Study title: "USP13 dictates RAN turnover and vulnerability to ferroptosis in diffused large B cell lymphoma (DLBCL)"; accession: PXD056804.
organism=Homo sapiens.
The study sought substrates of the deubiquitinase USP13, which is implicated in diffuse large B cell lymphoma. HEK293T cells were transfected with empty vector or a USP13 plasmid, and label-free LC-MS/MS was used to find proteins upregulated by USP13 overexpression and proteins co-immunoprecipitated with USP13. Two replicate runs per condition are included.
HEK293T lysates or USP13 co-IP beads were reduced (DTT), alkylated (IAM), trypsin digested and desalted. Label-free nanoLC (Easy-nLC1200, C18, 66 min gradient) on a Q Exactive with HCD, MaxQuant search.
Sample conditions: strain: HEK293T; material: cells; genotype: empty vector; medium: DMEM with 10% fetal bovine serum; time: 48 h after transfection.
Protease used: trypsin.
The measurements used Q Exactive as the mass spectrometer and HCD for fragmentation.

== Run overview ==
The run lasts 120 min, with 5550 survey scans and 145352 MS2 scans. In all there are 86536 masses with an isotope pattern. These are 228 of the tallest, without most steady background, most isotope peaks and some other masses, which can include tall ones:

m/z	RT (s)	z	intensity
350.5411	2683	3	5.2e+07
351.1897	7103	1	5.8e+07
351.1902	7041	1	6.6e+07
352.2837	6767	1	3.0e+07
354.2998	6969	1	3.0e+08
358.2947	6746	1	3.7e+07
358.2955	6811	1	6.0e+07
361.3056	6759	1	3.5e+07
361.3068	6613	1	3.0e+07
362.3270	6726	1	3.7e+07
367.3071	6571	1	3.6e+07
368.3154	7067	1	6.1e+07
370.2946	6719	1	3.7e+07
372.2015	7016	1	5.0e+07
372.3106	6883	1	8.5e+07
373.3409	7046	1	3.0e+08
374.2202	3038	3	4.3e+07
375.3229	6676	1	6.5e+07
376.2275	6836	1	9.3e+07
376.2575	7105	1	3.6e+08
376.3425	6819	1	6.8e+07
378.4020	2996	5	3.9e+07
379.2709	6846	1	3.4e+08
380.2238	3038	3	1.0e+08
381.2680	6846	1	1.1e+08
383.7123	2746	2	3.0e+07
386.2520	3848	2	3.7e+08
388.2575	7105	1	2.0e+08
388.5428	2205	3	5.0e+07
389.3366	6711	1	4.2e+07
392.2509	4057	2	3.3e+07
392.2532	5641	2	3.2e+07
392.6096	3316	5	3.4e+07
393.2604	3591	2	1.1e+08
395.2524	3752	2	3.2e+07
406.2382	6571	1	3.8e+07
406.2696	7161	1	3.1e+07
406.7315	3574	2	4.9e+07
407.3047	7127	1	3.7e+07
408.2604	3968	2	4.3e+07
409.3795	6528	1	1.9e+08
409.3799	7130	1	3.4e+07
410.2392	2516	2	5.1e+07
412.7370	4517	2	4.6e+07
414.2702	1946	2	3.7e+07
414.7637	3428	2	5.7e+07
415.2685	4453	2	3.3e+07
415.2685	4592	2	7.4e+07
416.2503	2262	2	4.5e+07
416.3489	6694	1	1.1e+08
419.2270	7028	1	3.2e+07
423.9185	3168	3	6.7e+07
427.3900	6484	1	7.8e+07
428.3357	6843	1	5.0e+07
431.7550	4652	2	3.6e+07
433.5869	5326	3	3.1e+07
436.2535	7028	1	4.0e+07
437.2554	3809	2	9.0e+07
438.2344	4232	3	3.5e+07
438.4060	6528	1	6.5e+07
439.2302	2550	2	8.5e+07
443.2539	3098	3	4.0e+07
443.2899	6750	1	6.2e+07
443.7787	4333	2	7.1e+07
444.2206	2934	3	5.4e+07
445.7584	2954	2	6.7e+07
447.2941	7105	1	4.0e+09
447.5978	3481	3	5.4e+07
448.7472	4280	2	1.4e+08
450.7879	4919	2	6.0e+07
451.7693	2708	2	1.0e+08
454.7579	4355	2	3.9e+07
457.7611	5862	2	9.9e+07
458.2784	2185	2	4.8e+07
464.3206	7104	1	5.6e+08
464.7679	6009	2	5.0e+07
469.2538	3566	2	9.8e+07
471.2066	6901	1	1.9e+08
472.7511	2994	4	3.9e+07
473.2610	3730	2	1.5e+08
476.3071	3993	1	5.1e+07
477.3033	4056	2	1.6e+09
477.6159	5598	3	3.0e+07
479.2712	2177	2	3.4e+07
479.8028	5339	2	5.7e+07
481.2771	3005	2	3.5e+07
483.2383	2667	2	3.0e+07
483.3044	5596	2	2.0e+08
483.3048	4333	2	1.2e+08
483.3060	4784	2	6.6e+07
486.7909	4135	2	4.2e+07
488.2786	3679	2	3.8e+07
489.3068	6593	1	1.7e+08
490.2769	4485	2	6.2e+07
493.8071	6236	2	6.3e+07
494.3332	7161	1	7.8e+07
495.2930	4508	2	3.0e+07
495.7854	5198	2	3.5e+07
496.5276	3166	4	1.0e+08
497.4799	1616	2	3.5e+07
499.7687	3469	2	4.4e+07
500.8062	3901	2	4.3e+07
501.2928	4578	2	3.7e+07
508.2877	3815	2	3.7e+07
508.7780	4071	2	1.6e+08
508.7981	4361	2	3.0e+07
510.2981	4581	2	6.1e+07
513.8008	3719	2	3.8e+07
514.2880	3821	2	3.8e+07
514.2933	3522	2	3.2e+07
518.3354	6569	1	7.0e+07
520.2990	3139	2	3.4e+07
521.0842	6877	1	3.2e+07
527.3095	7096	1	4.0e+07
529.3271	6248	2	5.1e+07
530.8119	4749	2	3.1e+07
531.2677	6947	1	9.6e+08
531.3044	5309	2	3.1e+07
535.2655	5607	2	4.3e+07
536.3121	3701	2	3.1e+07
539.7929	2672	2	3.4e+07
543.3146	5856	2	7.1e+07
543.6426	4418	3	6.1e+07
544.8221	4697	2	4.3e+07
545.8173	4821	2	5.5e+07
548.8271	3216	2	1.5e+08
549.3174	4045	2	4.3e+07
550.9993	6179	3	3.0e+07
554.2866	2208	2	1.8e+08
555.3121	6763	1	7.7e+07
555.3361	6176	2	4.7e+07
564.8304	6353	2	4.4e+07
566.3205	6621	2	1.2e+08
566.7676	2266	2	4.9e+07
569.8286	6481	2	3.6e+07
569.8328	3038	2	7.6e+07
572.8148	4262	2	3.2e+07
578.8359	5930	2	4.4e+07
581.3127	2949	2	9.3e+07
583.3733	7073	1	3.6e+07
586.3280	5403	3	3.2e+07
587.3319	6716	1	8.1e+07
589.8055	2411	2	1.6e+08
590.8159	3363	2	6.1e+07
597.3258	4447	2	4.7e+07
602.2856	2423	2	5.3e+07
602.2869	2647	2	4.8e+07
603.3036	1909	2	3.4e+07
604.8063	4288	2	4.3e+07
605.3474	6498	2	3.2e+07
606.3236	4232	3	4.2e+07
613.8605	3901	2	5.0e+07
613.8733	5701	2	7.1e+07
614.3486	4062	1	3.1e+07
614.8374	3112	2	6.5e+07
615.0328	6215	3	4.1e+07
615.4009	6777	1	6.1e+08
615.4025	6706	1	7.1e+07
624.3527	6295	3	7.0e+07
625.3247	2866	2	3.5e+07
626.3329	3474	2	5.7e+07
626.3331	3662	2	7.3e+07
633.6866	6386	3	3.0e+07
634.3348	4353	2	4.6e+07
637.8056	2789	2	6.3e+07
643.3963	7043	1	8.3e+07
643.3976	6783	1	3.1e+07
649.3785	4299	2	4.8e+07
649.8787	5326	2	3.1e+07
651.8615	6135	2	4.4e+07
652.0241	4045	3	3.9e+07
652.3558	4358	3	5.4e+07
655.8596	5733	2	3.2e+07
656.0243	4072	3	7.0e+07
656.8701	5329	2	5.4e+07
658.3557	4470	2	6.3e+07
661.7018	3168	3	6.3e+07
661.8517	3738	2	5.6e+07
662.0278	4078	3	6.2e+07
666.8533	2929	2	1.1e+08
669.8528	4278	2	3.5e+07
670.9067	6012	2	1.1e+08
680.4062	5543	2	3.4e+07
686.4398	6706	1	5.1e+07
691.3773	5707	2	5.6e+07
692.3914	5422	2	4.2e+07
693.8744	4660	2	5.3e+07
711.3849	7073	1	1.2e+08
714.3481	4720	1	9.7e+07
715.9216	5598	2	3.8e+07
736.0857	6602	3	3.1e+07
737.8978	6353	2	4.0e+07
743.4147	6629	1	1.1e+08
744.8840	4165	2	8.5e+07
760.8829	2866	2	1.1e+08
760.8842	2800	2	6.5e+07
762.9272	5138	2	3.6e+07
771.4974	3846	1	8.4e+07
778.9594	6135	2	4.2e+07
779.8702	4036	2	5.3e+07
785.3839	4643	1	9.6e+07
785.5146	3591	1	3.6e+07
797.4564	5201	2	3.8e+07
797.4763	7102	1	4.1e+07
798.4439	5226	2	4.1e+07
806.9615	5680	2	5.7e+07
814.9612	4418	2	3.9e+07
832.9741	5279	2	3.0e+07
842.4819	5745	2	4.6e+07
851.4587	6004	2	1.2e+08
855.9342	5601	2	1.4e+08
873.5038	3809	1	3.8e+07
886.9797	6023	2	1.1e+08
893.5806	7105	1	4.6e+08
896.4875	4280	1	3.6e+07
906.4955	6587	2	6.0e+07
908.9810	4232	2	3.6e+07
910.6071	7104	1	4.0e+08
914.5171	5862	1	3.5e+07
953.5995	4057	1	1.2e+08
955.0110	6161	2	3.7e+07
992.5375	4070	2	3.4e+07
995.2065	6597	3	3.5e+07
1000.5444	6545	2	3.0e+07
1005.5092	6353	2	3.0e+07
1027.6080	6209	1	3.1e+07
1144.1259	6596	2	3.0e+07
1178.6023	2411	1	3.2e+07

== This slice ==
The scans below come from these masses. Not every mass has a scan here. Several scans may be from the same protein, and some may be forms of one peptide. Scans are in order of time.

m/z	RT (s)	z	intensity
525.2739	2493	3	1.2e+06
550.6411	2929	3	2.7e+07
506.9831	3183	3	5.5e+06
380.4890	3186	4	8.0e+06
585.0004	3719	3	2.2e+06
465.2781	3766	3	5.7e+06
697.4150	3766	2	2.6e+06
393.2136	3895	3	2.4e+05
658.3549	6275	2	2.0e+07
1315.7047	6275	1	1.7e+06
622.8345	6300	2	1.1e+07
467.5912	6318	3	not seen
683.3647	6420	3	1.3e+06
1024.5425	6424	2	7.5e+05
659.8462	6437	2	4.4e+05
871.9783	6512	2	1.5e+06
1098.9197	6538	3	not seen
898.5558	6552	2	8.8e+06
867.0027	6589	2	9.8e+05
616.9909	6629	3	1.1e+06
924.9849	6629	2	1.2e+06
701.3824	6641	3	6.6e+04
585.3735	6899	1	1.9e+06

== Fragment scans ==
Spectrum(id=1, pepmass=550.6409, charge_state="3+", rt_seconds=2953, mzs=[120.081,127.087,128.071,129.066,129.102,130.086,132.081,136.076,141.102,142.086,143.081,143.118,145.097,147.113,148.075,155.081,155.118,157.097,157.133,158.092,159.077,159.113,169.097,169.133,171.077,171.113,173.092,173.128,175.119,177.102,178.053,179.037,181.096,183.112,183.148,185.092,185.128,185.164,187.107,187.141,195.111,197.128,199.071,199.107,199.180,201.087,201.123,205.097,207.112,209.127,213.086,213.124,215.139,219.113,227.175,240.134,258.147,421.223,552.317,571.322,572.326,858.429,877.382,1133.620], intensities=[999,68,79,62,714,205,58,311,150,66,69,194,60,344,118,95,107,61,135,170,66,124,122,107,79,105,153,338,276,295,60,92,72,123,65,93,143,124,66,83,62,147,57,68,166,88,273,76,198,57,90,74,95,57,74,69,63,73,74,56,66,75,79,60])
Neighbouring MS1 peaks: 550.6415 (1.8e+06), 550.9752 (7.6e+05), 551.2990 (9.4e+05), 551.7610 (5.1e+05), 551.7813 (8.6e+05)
Peak identities:
129.102 y1-H2O
147.113 y1
130.086 y1-NH3
552.317 y11^2
240.134 b2-H2O
187.107 y2-NH3
258.147 b2
Top hit: KEMRILM[Oxidation]VGLDAAGK isolated at M+2
Confidence: 45%
Other candidates: KEM[Oxidation]RILMVGLDAAGK isolated at M+2 - 15%
The fragments leave the site open.

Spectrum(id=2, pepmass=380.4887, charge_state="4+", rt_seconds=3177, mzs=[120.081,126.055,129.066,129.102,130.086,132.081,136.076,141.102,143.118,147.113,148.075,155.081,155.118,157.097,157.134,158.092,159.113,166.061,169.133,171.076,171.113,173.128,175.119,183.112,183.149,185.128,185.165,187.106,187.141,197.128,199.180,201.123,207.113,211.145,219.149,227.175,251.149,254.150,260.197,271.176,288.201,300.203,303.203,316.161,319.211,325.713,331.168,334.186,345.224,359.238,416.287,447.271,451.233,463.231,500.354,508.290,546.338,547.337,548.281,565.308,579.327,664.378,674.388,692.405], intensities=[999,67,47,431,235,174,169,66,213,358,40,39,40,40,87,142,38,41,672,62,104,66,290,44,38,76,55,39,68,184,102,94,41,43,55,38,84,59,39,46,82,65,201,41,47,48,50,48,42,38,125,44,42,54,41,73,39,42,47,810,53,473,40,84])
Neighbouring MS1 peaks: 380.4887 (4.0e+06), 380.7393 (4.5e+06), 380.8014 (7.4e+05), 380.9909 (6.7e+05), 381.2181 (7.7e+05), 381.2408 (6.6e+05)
Peak identities:
129.102 y1-H2O
147.113 y1
130.086 y1-NH3
303.203 y3
416.287 y4
199.180 a2
692.405 b6
227.175 b2
Top hit: LLIHQSLAGGIIGVK
Confidence: 90%

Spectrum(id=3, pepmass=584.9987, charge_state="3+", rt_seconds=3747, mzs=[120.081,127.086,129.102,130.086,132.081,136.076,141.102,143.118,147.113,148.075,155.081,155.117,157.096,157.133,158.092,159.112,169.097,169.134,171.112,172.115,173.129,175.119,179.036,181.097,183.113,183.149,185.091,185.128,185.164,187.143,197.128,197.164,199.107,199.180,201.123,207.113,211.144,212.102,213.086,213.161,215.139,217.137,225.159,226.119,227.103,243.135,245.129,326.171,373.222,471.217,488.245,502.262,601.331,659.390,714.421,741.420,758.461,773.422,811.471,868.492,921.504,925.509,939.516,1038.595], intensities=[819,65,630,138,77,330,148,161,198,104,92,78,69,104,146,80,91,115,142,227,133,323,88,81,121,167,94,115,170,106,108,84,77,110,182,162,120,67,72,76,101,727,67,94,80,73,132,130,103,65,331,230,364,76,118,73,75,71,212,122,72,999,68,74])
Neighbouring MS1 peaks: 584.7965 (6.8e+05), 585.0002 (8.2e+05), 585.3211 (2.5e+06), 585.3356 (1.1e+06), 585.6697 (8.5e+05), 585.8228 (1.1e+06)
Peak identities:
925.509 y9
601.331 y5
488.245 y4
175.119 y1
811.471 y7
143.118 a2
158.092 y1-NH3
171.112 b2
868.492 y8
714.421 y6
1038.595 y10
212.102 int. GGP
471.217 y4-NH3
Top hit: AVGLSRMIGGPILPSER
Confidence: 99%

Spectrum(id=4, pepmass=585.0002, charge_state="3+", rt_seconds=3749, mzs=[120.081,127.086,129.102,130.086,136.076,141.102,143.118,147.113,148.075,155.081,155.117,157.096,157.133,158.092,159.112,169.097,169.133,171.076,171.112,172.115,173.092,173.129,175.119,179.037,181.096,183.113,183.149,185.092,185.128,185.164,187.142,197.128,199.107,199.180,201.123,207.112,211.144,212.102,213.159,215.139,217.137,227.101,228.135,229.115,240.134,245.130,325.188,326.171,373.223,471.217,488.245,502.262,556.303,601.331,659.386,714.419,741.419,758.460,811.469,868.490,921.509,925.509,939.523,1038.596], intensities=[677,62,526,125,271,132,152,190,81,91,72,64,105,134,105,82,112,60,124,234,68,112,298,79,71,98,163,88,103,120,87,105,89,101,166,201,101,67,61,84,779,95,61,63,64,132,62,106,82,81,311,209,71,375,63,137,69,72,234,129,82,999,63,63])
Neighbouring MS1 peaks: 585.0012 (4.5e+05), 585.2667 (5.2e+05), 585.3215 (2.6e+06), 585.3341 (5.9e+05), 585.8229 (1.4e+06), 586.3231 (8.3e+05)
Same precursor as scan 3 and at about the same time. Recurring here: scan 3's y1, y4, y5, y6, y7, y8, y9 and y10.
Peak identities:
925.509 y9
601.331 y5
488.245 y4
175.119 y1
811.469 y7
143.118 a2
714.419 y6
158.092 y1-NH3
868.490 y8
171.112 b2
471.217 y4-NH3
212.102 int. GGP
1038.596 y10
325.188 int. IGGP
228.135 b3
Top hit: AVGLSRMIGGPILPSER
Confidence: 99%

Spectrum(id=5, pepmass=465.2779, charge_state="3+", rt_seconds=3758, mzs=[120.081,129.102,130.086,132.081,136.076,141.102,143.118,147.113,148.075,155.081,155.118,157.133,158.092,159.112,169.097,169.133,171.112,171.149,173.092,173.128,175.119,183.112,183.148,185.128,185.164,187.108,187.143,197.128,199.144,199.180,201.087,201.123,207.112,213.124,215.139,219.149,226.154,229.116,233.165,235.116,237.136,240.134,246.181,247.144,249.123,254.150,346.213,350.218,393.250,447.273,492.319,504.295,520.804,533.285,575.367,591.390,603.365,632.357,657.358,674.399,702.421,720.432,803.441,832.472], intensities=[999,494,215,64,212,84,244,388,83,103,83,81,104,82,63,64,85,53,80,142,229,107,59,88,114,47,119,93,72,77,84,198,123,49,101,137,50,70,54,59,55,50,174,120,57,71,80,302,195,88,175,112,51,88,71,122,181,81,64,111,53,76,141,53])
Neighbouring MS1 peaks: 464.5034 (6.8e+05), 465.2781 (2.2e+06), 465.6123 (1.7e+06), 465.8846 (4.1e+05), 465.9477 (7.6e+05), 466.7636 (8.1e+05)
Peak identities:
120.081 imm(F)
129.102 y1-H2O
147.113 y1
350.218 b3
143.118 int. VA-CO
130.086 y1-NH3
201.123 int. EV-CO
393.250 y3
603.365 b6
492.319 y4
246.181 y2
803.441 b8
219.149 int. VF-CO
591.390 y5
247.144 int. VF
185.164 a2
504.295 b5
674.399 b7
155.081 int. PG
215.139 b4-H2O^2
197.128 y3^2
447.273 b4
171.112 int. VA
201.087 int. AE
632.357 y12-NH3^2
173.092 int. AE-CO
346.213 int. VVF
720.432 y6
199.144 int. VV
575.367 a6
254.150 int. PGV
229.116 int. EV
235.116 int. HP
237.136 int. VH
702.421 y6-H2O
171.149 int. VV-CO
Top hit: LVHPGVAEVVFVK
Confidence: 99%

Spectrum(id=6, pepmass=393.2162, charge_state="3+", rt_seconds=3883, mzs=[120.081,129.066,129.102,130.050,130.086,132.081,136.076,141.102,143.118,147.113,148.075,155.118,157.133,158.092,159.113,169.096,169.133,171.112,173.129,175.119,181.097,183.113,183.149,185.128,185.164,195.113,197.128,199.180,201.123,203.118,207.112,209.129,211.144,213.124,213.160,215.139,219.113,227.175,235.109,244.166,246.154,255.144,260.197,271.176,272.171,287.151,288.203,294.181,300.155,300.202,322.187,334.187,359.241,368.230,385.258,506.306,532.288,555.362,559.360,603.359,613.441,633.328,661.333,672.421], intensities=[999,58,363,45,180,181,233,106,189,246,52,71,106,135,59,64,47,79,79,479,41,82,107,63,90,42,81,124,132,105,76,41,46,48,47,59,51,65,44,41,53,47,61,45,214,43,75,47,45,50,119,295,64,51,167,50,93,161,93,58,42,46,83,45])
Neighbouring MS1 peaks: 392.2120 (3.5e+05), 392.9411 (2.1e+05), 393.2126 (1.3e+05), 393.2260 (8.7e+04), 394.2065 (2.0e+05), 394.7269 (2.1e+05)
Peak identities:
129.102 y1-H2O
147.113 y1
272.171 b3
130.086 y1-NH3
322.187 b6^2
661.333 y6
260.197 y2
159.113 y3^2
300.202 y3-NH3
244.166 a3
Top hit: ASLRSQSEGLK isolated at M+2
Confidence: 60%
Other candidates: ASLRSQ[Deamidated]SEGLK isolated at M+1 - 20%
A deamidated peptide is hard to tell from a heavier isotope of the unmodified one.

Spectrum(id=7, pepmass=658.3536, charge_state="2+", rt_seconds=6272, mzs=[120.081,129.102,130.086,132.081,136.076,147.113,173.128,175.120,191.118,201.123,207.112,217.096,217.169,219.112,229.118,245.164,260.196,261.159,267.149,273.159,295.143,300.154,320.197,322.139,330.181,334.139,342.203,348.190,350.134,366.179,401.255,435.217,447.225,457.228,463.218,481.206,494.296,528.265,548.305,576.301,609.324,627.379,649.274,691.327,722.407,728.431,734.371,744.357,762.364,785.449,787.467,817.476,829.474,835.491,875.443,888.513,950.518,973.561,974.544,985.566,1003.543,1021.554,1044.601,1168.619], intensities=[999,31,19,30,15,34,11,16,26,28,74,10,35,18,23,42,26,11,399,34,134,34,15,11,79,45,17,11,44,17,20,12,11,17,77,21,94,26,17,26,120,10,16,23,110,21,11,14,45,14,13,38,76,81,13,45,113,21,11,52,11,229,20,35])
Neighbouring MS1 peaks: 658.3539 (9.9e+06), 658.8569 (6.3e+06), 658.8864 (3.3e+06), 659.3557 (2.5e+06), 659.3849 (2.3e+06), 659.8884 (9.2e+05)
Peak identities:
120.081 imm(F)
267.149 a2
1021.554 y9
295.143 b2
609.324 y5
950.518 y8
722.407 y6
494.296 y4
835.491 y7
334.139 int. FAD
817.476 y7-H2O
1168.619 y10
300.154 int. ADL
201.123 y2-NH3
191.118 int. FA-CO
229.118 int. DL
481.206 b4
219.112 int. FA
342.203 int. DLL
366.179 b3
457.228 int. DLLD
136.076 imm(Y)
447.225 int. FADL
1003.543 y9-H2O
Top hit: FFADLLDYIKA
Confidence: 99%

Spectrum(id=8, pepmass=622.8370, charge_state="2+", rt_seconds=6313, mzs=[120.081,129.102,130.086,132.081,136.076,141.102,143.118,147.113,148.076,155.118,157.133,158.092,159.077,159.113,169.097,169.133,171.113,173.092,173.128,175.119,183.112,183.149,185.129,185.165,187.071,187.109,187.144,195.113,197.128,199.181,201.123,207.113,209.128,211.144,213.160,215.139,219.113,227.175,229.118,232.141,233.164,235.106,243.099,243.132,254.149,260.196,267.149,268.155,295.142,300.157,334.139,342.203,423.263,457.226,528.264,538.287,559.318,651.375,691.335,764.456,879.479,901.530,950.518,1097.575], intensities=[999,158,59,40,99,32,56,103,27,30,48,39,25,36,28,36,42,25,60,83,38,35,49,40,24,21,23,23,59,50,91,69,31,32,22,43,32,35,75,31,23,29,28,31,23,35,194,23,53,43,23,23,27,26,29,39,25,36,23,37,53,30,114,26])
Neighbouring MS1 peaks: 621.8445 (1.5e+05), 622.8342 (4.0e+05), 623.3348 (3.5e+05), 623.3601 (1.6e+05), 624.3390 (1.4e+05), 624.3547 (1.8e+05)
Relative to scan 7, this peptide measures about 71.03 Da lighter. The peaks in common include scan 7's b2. Shifted by that mass: that scan's y4 to 423.263 (y3 here), y5 to 538.287 (y4 here), y6 to 651.375 (y5 here), y7 to 764.456 (y6 here), y8 to 879.479 (y7 here).
Peak identities:
120.081 imm(F)
267.149 a2
129.102 y1-H2O
950.518 y8
147.113 y1
136.076 imm(Y)
201.123 int. DL-CO
229.118 int. DL
130.086 y1-NH3
295.142 b2
879.479 y7
199.181 int. LL-CO
300.157 int. ADL
538.287 y4
764.456 y6
651.375 y5
227.175 int. LL
260.196 y2
219.113 int. FA
423.263 y3
1097.575 y9
457.226 int. DLLD
159.077 int. AD-CO
187.071 int. AD
268.155 a2 M+1
342.203 int. DLL
334.139 int. FAD
Top hit: FFADLLDYIK
Confidence: 99%

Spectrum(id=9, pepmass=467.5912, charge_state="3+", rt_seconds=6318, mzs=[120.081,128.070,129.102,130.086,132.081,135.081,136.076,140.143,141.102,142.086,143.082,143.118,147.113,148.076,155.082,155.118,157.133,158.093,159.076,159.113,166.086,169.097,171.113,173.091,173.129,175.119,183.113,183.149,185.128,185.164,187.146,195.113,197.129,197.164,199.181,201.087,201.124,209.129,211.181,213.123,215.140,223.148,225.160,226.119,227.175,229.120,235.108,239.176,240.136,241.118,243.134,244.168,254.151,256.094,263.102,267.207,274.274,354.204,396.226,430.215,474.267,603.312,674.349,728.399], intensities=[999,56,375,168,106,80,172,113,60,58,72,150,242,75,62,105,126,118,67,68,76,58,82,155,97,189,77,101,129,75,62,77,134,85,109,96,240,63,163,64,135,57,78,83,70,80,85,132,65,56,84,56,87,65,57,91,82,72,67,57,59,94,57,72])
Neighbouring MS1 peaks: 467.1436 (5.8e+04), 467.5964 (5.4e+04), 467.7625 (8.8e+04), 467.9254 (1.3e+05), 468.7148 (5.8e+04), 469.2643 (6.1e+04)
Peak identities:
120.081 b2-H2O^2
175.119 y1
158.093 y1-NH3
603.312 y5
229.120 y4-NH3^2
396.226 b3-NH3
240.136 b2-NH3
474.267 y4
674.349 y6
Top hit: KQRALEAELDAR isolated at M+1
Confidence: 80%
Other candidates: KQ[Deamidated]RALEAELDAR - 10%
A deamidated peptide is hard to tell from a heavier isotope of the unmodified one.

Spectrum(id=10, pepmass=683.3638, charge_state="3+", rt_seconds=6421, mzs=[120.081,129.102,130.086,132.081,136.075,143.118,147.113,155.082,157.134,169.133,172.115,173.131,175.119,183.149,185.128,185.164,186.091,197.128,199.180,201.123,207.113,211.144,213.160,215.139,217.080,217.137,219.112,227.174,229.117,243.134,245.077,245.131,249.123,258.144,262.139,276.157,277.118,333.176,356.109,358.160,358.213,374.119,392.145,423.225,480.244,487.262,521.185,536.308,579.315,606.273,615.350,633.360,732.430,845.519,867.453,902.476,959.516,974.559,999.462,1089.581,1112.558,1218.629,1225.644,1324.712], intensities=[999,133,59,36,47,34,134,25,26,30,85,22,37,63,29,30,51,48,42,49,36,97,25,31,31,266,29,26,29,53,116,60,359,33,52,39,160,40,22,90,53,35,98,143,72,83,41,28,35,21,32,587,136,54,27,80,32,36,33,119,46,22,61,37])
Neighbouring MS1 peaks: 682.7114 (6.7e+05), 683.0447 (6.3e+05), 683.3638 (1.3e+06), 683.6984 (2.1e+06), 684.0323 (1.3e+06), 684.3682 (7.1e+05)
Peak identities:
120.081 imm(F)
217.137 a2
147.113 y1
129.102 y1-H2O
358.160 int. DEL
902.476 y16^2
480.244 y4
245.131 b2
130.086 y1-NH3
262.139 y2
333.176 y3
374.119 int. EDE
579.315 y5
615.350 y11-NH3^2
356.109 int. EDE-H2O
Top hit: MLAEDELRDAVLLVFAN[Deamidated]K
Confidence: 90%

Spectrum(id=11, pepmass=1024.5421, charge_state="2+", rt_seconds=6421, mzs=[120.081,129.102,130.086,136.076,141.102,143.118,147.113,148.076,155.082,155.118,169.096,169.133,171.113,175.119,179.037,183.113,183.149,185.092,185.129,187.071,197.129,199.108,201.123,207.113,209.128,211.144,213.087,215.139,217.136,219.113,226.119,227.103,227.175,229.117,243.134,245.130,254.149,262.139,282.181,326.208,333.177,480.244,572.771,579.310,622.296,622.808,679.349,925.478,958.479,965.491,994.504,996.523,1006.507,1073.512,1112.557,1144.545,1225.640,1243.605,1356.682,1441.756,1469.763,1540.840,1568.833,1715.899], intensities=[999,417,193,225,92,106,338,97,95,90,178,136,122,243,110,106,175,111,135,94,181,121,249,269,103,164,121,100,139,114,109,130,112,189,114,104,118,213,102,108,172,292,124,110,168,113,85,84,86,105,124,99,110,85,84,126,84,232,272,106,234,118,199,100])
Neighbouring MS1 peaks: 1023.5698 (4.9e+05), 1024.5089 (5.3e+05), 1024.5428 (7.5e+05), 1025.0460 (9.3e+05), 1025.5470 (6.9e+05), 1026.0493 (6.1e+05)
Same neutral mass as scan 10, at another charge and at about the same time. Shared peaks include that scan's b2, y1, y2, y3, y4 and y5.
Peak identities:
120.081 imm(F)
129.102 y1-H2O
147.113 y1
480.244 y4
1356.682 b12
1469.763 b13
1243.605 b11
262.139 y2
1568.833 b14
130.086 y1-NH3
333.177 y3
622.296 b11^2
217.136 a2
185.129 int. LA
1144.545 b10
572.771 b10^2
171.113 int. AV
1540.840 a14
243.134 int. EL
219.113 int. FA
622.808 b11^2 M+1
227.175 int. LL
579.310 y5
143.118 int. AV-CO
1441.756 a13
245.130 b2
215.139 int. EL-CO
1715.899 b15
187.071 int. DA
958.479 b8
1073.512 b9
Top hit: MLAEDELRDAVLLVFAN[Deamidated]K
Confidence: 99%

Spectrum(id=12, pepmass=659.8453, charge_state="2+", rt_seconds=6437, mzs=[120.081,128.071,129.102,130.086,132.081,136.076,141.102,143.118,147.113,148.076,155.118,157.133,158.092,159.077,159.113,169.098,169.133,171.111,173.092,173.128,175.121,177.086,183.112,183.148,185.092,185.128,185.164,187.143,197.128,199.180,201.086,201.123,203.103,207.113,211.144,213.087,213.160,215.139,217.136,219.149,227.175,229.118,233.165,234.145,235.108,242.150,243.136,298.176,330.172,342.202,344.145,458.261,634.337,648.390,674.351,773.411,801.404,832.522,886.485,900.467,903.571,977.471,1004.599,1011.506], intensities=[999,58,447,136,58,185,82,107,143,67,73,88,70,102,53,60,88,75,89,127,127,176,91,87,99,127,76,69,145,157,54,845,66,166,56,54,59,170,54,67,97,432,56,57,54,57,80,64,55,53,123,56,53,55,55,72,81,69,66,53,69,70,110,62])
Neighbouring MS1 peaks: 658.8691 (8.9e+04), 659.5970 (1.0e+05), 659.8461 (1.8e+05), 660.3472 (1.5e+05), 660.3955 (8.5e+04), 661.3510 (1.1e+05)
Peak identities:
201.123 a2
229.118 b2
177.086 y2
344.145 int. LDD
159.077 y2-H2O
977.471 y9
1011.506 b9-H2O
458.261 int. LKSE
900.467 b8
634.337 y6
342.202 b3
Top hit: DLLDDLKSELTG
Confidence: 85%

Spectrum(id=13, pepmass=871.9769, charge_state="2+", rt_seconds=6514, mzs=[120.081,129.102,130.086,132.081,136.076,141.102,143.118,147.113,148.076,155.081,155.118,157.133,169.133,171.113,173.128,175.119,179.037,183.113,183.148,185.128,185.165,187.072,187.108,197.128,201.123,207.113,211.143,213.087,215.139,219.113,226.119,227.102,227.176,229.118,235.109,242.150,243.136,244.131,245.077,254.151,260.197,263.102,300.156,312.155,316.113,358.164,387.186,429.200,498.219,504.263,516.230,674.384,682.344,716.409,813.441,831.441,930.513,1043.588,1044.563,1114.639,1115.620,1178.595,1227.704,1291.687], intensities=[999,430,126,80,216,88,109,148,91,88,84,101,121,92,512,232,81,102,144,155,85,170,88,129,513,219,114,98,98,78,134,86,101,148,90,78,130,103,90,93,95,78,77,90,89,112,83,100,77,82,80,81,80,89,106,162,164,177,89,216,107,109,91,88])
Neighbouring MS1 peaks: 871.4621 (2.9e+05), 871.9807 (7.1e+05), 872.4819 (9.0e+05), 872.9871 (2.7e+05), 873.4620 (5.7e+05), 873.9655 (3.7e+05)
Peak identities:
201.123 b2
173.128 a2
1114.639 y10
1043.588 y9
930.513 y8
831.441 y7
358.164 int. DEL
813.441 b8
183.113 b2-H2O
429.200 int. LADE
260.197 y2
254.151 b3-H2O
1227.704 y11
316.113 int. ADE
716.409 y6
387.186 b4
504.263 y4
682.344 b7-H2O
516.230 b5
498.219 b5-H2O
300.156 int. LAD
Top hit: SLADELALVDVLEDKL
Confidence: 99%

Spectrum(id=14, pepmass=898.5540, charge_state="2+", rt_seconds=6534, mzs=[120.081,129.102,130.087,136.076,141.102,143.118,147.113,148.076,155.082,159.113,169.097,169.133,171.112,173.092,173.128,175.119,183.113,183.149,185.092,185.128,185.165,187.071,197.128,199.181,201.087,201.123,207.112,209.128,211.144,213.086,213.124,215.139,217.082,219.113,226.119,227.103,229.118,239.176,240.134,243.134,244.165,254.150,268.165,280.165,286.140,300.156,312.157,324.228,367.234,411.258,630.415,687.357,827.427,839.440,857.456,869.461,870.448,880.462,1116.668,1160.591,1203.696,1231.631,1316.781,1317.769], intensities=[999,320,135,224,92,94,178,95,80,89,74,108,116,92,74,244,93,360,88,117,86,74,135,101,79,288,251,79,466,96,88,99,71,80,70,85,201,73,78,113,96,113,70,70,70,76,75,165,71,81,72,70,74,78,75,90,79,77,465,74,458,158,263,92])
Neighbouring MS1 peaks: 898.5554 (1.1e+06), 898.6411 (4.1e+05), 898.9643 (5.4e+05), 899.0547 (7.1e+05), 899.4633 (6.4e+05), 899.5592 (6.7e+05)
Peak identities:
120.081 imm(F)
1116.668 y10
1203.696 y11
129.102 a2
1316.781 y12
147.113 y1
324.228 int. LPL
130.087 y1-NH3
1317.769 y12 M+1
411.258 int. PLLS
630.415 y6
367.234 b4
268.165 int. GLP
Top hit: VGLPLLSPEFLLTGVLK
Confidence: 90%

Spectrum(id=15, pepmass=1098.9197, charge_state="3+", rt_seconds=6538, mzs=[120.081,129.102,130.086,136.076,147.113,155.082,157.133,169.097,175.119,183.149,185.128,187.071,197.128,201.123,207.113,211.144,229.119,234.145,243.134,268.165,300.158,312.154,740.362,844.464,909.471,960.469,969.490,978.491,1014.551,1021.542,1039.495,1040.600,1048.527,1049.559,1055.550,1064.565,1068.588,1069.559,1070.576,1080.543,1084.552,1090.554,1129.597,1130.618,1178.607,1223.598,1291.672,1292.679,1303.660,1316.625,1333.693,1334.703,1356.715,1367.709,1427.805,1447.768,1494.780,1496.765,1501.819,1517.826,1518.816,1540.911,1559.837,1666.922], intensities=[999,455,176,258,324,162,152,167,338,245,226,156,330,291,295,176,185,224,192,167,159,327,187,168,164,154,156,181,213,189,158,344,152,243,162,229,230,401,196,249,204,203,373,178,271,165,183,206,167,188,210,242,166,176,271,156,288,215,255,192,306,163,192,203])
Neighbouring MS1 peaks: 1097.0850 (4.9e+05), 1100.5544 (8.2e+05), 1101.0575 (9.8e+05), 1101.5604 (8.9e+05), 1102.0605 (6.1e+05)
Peak identities:
175.119 y1
1494.780 b27-H2O^2
136.076 imm(Y)
1292.679 b12-CH4SO
1084.552 y19^2
1517.826 y27-H2O^2
1021.542 b9-H2O
1356.715 b12
1223.598 b11-H2O
909.471 b8-NH3
Top hit: LQM[Oxidation]IEVPVLSDDSVPIGMLGGDYYRKLLR isolated at M+1
Confidence: 50%
Other candidates: METLVHLVLSQDHTIRQQVQRLHELDR - 15%; EEPPKELPAAEPVLSPLEGTKMTVNNLHPR isolated at M+1 - 10%
Another sequence also explains some of the peaks.

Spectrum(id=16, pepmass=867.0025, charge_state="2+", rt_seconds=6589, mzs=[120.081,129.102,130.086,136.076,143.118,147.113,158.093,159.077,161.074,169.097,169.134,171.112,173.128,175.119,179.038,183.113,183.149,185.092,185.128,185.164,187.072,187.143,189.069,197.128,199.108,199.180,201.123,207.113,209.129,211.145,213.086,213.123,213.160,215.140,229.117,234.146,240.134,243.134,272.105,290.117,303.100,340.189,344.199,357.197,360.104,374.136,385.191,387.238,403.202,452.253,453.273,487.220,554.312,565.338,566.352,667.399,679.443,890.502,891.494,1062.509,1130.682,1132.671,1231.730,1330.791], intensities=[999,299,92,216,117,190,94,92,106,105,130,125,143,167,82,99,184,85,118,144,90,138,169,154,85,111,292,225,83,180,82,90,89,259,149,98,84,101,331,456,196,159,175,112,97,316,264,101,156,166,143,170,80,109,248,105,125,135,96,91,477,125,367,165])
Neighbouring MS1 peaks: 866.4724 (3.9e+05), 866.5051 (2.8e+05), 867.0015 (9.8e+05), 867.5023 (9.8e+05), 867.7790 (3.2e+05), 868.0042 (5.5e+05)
Peak identities:
120.081 imm(F)
1130.682 y10
290.117 b3
1231.730 y11
272.105 b3-H2O
129.102 y1-H2O
385.191 b4-H2O
566.352 int. PLQ[Deamidated]LL
147.113 y1
189.069 b2
452.253 y4
1330.791 y12
340.189 int. PLQ[Deamidated]
403.202 b4
453.273 int. PLQ[Deamidated]L
679.443 int. PLQ[Deamidated]LLL
565.338 y5
161.074 a2
234.146 y2
130.086 y1-NH3
Top hit: GMTLVTPLQ[Deamidated]LLLFASK
Confidence: 95%

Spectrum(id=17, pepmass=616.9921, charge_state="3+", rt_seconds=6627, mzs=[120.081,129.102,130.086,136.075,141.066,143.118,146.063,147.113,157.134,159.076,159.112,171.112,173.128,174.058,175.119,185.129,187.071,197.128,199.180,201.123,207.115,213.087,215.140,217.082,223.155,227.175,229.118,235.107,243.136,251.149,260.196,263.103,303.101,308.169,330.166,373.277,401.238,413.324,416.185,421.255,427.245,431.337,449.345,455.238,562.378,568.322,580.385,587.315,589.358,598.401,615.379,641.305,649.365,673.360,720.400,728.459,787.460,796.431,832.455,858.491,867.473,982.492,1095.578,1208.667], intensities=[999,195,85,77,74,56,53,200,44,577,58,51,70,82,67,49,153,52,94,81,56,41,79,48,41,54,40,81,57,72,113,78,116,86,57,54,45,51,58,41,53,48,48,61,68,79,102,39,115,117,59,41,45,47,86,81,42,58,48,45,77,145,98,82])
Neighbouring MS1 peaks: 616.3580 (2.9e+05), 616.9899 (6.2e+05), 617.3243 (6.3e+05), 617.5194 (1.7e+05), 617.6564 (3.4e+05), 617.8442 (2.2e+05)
Peak identities:
120.081 imm(F)
159.076 a2
147.113 y1
129.102 y1-H2O
187.071 b2
982.492 b9
589.358 y5
260.196 y2
1095.578 y9
199.180 int. LI-CO
308.169 int. GLH
720.400 y6
130.086 y1-NH3
1208.667 y10
235.107 int. DF-CO
201.123 int. ID-CO
215.140 int. EI-CO
263.103 int. DF
867.473 b8
251.149 int. LH
455.238 int. FGLH
243.136 int. EI
330.166 int. SEI
143.118 int. GL-CO
373.277 y3
227.175 int. LI
171.112 int. GL
217.082 int. SE
673.360 y11^2
223.155 int. LH-CO
421.255 int. GLHL
641.305 b6
229.118 int. ID
Top hit: N[Deamidated]AFGLHLIDFMSEILK
Confidence: 98%

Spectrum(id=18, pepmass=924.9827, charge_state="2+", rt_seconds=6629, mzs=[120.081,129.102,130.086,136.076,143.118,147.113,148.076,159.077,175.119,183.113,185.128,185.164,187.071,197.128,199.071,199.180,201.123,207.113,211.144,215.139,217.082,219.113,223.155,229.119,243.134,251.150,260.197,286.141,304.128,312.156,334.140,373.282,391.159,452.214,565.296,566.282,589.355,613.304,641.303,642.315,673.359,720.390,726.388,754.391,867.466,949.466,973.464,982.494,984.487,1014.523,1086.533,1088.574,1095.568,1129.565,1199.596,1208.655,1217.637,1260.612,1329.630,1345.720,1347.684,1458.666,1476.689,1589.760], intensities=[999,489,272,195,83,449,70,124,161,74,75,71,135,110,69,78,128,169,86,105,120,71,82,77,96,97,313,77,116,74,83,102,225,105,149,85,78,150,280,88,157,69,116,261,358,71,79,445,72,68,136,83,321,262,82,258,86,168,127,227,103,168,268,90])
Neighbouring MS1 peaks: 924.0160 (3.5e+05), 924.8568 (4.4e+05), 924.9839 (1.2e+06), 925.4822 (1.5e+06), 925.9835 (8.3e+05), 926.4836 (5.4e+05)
The same neutral mass as scan 17, at another charge and at about the same time. Recurring here: that scan's y1, y2, y3, y5, y6, y9, y10 and y11^2.
Peak identities:
120.081 imm(F)
129.102 y1-H2O
147.113 y1
982.494 b9
867.466 b8
1095.568 y9
260.197 y2
641.303 b6
130.086 y1-NH3
1476.689 b13
1129.565 b10
754.391 b7
1208.655 y10
1345.720 y11
391.159 b4
1458.666 b13-H2O
1260.612 b11
673.359 y11^2
613.304 a6
565.296 b10^2
187.071 b2
201.123 int. ID-CO
1329.630 b12-H2O
159.077 a2
217.082 int. SE
726.388 a7
215.139 int. EI-CO
373.282 y3
251.150 int. LH
243.134 int. EI
1589.760 b14
642.315 b6 M+1
334.140 b3
223.155 int. LH-CO
589.355 y5
229.119 int. ID
219.113 int. AF
199.071 int. SE-H2O
720.390 y6
Top hit: N[Deamidated]AFGLHLIDFMSEILK
Confidence: 99%

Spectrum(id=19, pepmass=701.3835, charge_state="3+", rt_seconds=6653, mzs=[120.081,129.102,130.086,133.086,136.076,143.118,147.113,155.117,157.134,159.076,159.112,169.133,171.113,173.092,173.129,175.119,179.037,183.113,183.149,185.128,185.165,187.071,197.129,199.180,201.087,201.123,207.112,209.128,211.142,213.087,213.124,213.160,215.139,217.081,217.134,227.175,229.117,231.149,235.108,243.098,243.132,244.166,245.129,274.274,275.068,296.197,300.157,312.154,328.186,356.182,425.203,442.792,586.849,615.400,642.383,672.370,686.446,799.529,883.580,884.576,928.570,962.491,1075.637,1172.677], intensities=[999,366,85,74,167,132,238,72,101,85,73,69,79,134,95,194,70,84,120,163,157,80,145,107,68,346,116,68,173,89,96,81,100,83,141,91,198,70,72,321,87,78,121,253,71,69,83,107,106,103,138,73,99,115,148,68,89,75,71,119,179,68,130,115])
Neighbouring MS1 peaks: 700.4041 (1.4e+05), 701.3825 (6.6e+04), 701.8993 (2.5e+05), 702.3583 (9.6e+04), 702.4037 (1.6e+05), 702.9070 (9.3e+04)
Peak identities:
120.081 imm(F)
129.102 y1-H2O
147.113 y1
928.570 y8
1075.637 y9
312.154 b3-NH3
586.849 y10^2
686.446 y6
130.086 y1-NH3
799.529 y7
672.370 y17^3
Top hit: SQLNEKETPFELIEALLK
Confidence: 85%
Other candidates: SLQNEKETPFELIEALLK - 5%
Two adjacent residues could be the other way round.

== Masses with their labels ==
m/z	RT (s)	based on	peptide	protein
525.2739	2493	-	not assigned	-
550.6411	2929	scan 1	KEMRILM[Oxidation]VGLDAAGK isolated at M+2 (only a guess)	ARF1 (or a close relative), if the peptide is right
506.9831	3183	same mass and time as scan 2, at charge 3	LLIHQSLAGGIIGVK	HNRNPK
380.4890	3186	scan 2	LLIHQSLAGGIIGVK	HNRNPK
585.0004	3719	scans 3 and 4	AVGLSRMIGGPILPSER	ALDH7A1
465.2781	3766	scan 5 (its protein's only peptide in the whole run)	LVHPGVAEVVFVK	POLDIP3 (rests on one peptide)
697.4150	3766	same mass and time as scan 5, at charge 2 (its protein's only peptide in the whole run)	LVHPGVAEVVFVK	POLDIP3 (rests on one peptide)
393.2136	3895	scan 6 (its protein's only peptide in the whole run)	ASLRSQSEGLK isolated at M+2 (uncertain)	TMEM26, if the peptide is right (rests on one peptide)
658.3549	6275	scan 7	FFADLLDYIKA	HPRT1
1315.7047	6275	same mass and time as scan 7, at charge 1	FFADLLDYIKA	HPRT1
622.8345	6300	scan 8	FFADLLDYIK	HPRT1
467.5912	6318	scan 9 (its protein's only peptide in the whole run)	KQRALEAELDAR isolated at M+1 (uncertain)	APC2 (rests on one peptide)
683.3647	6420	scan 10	MLAEDELRDAVLLVFAN[Deamidated]K	ARF1 (or a close relative)
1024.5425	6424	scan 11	MLAEDELRDAVLLVFAN[Deamidated]K	ARF1 (or a close relative)
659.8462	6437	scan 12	DLLDDLKSELTG	ANXA5
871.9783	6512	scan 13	SLADELALVDVLEDKL	LDHB
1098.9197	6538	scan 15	LQM[Oxidation]IEVPVLSDDSVPIGMLGGDYYRKLLR isolated at M+1 (uncertain)	-
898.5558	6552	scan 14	VGLPLLSPEFLLTGVLK	MDC1
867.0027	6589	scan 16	GMTLVTPLQ[Deamidated]LLLFASK	DHX9
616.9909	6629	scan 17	N[Deamidated]AFGLHLIDFMSEILK	NCAPH
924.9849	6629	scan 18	N[Deamidated]AFGLHLIDFMSEILK	NCAPH
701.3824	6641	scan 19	SQLNEKETPFELIEALLK	DHX9
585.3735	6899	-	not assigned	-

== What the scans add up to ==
- Scans 7 and 8: 2 peptides of Hypoxanthine-guanine phosphoribosyltransferase (HPRT1, P00492). These scans cover residues 74-84 of its 218 residues.
- Scans 16 and 19: 2 peptides of ATP-dependent RNA helicase A (DHX9, Q08211). These scans cover residues 625-642 and 1058-1073 of its 1270 residues.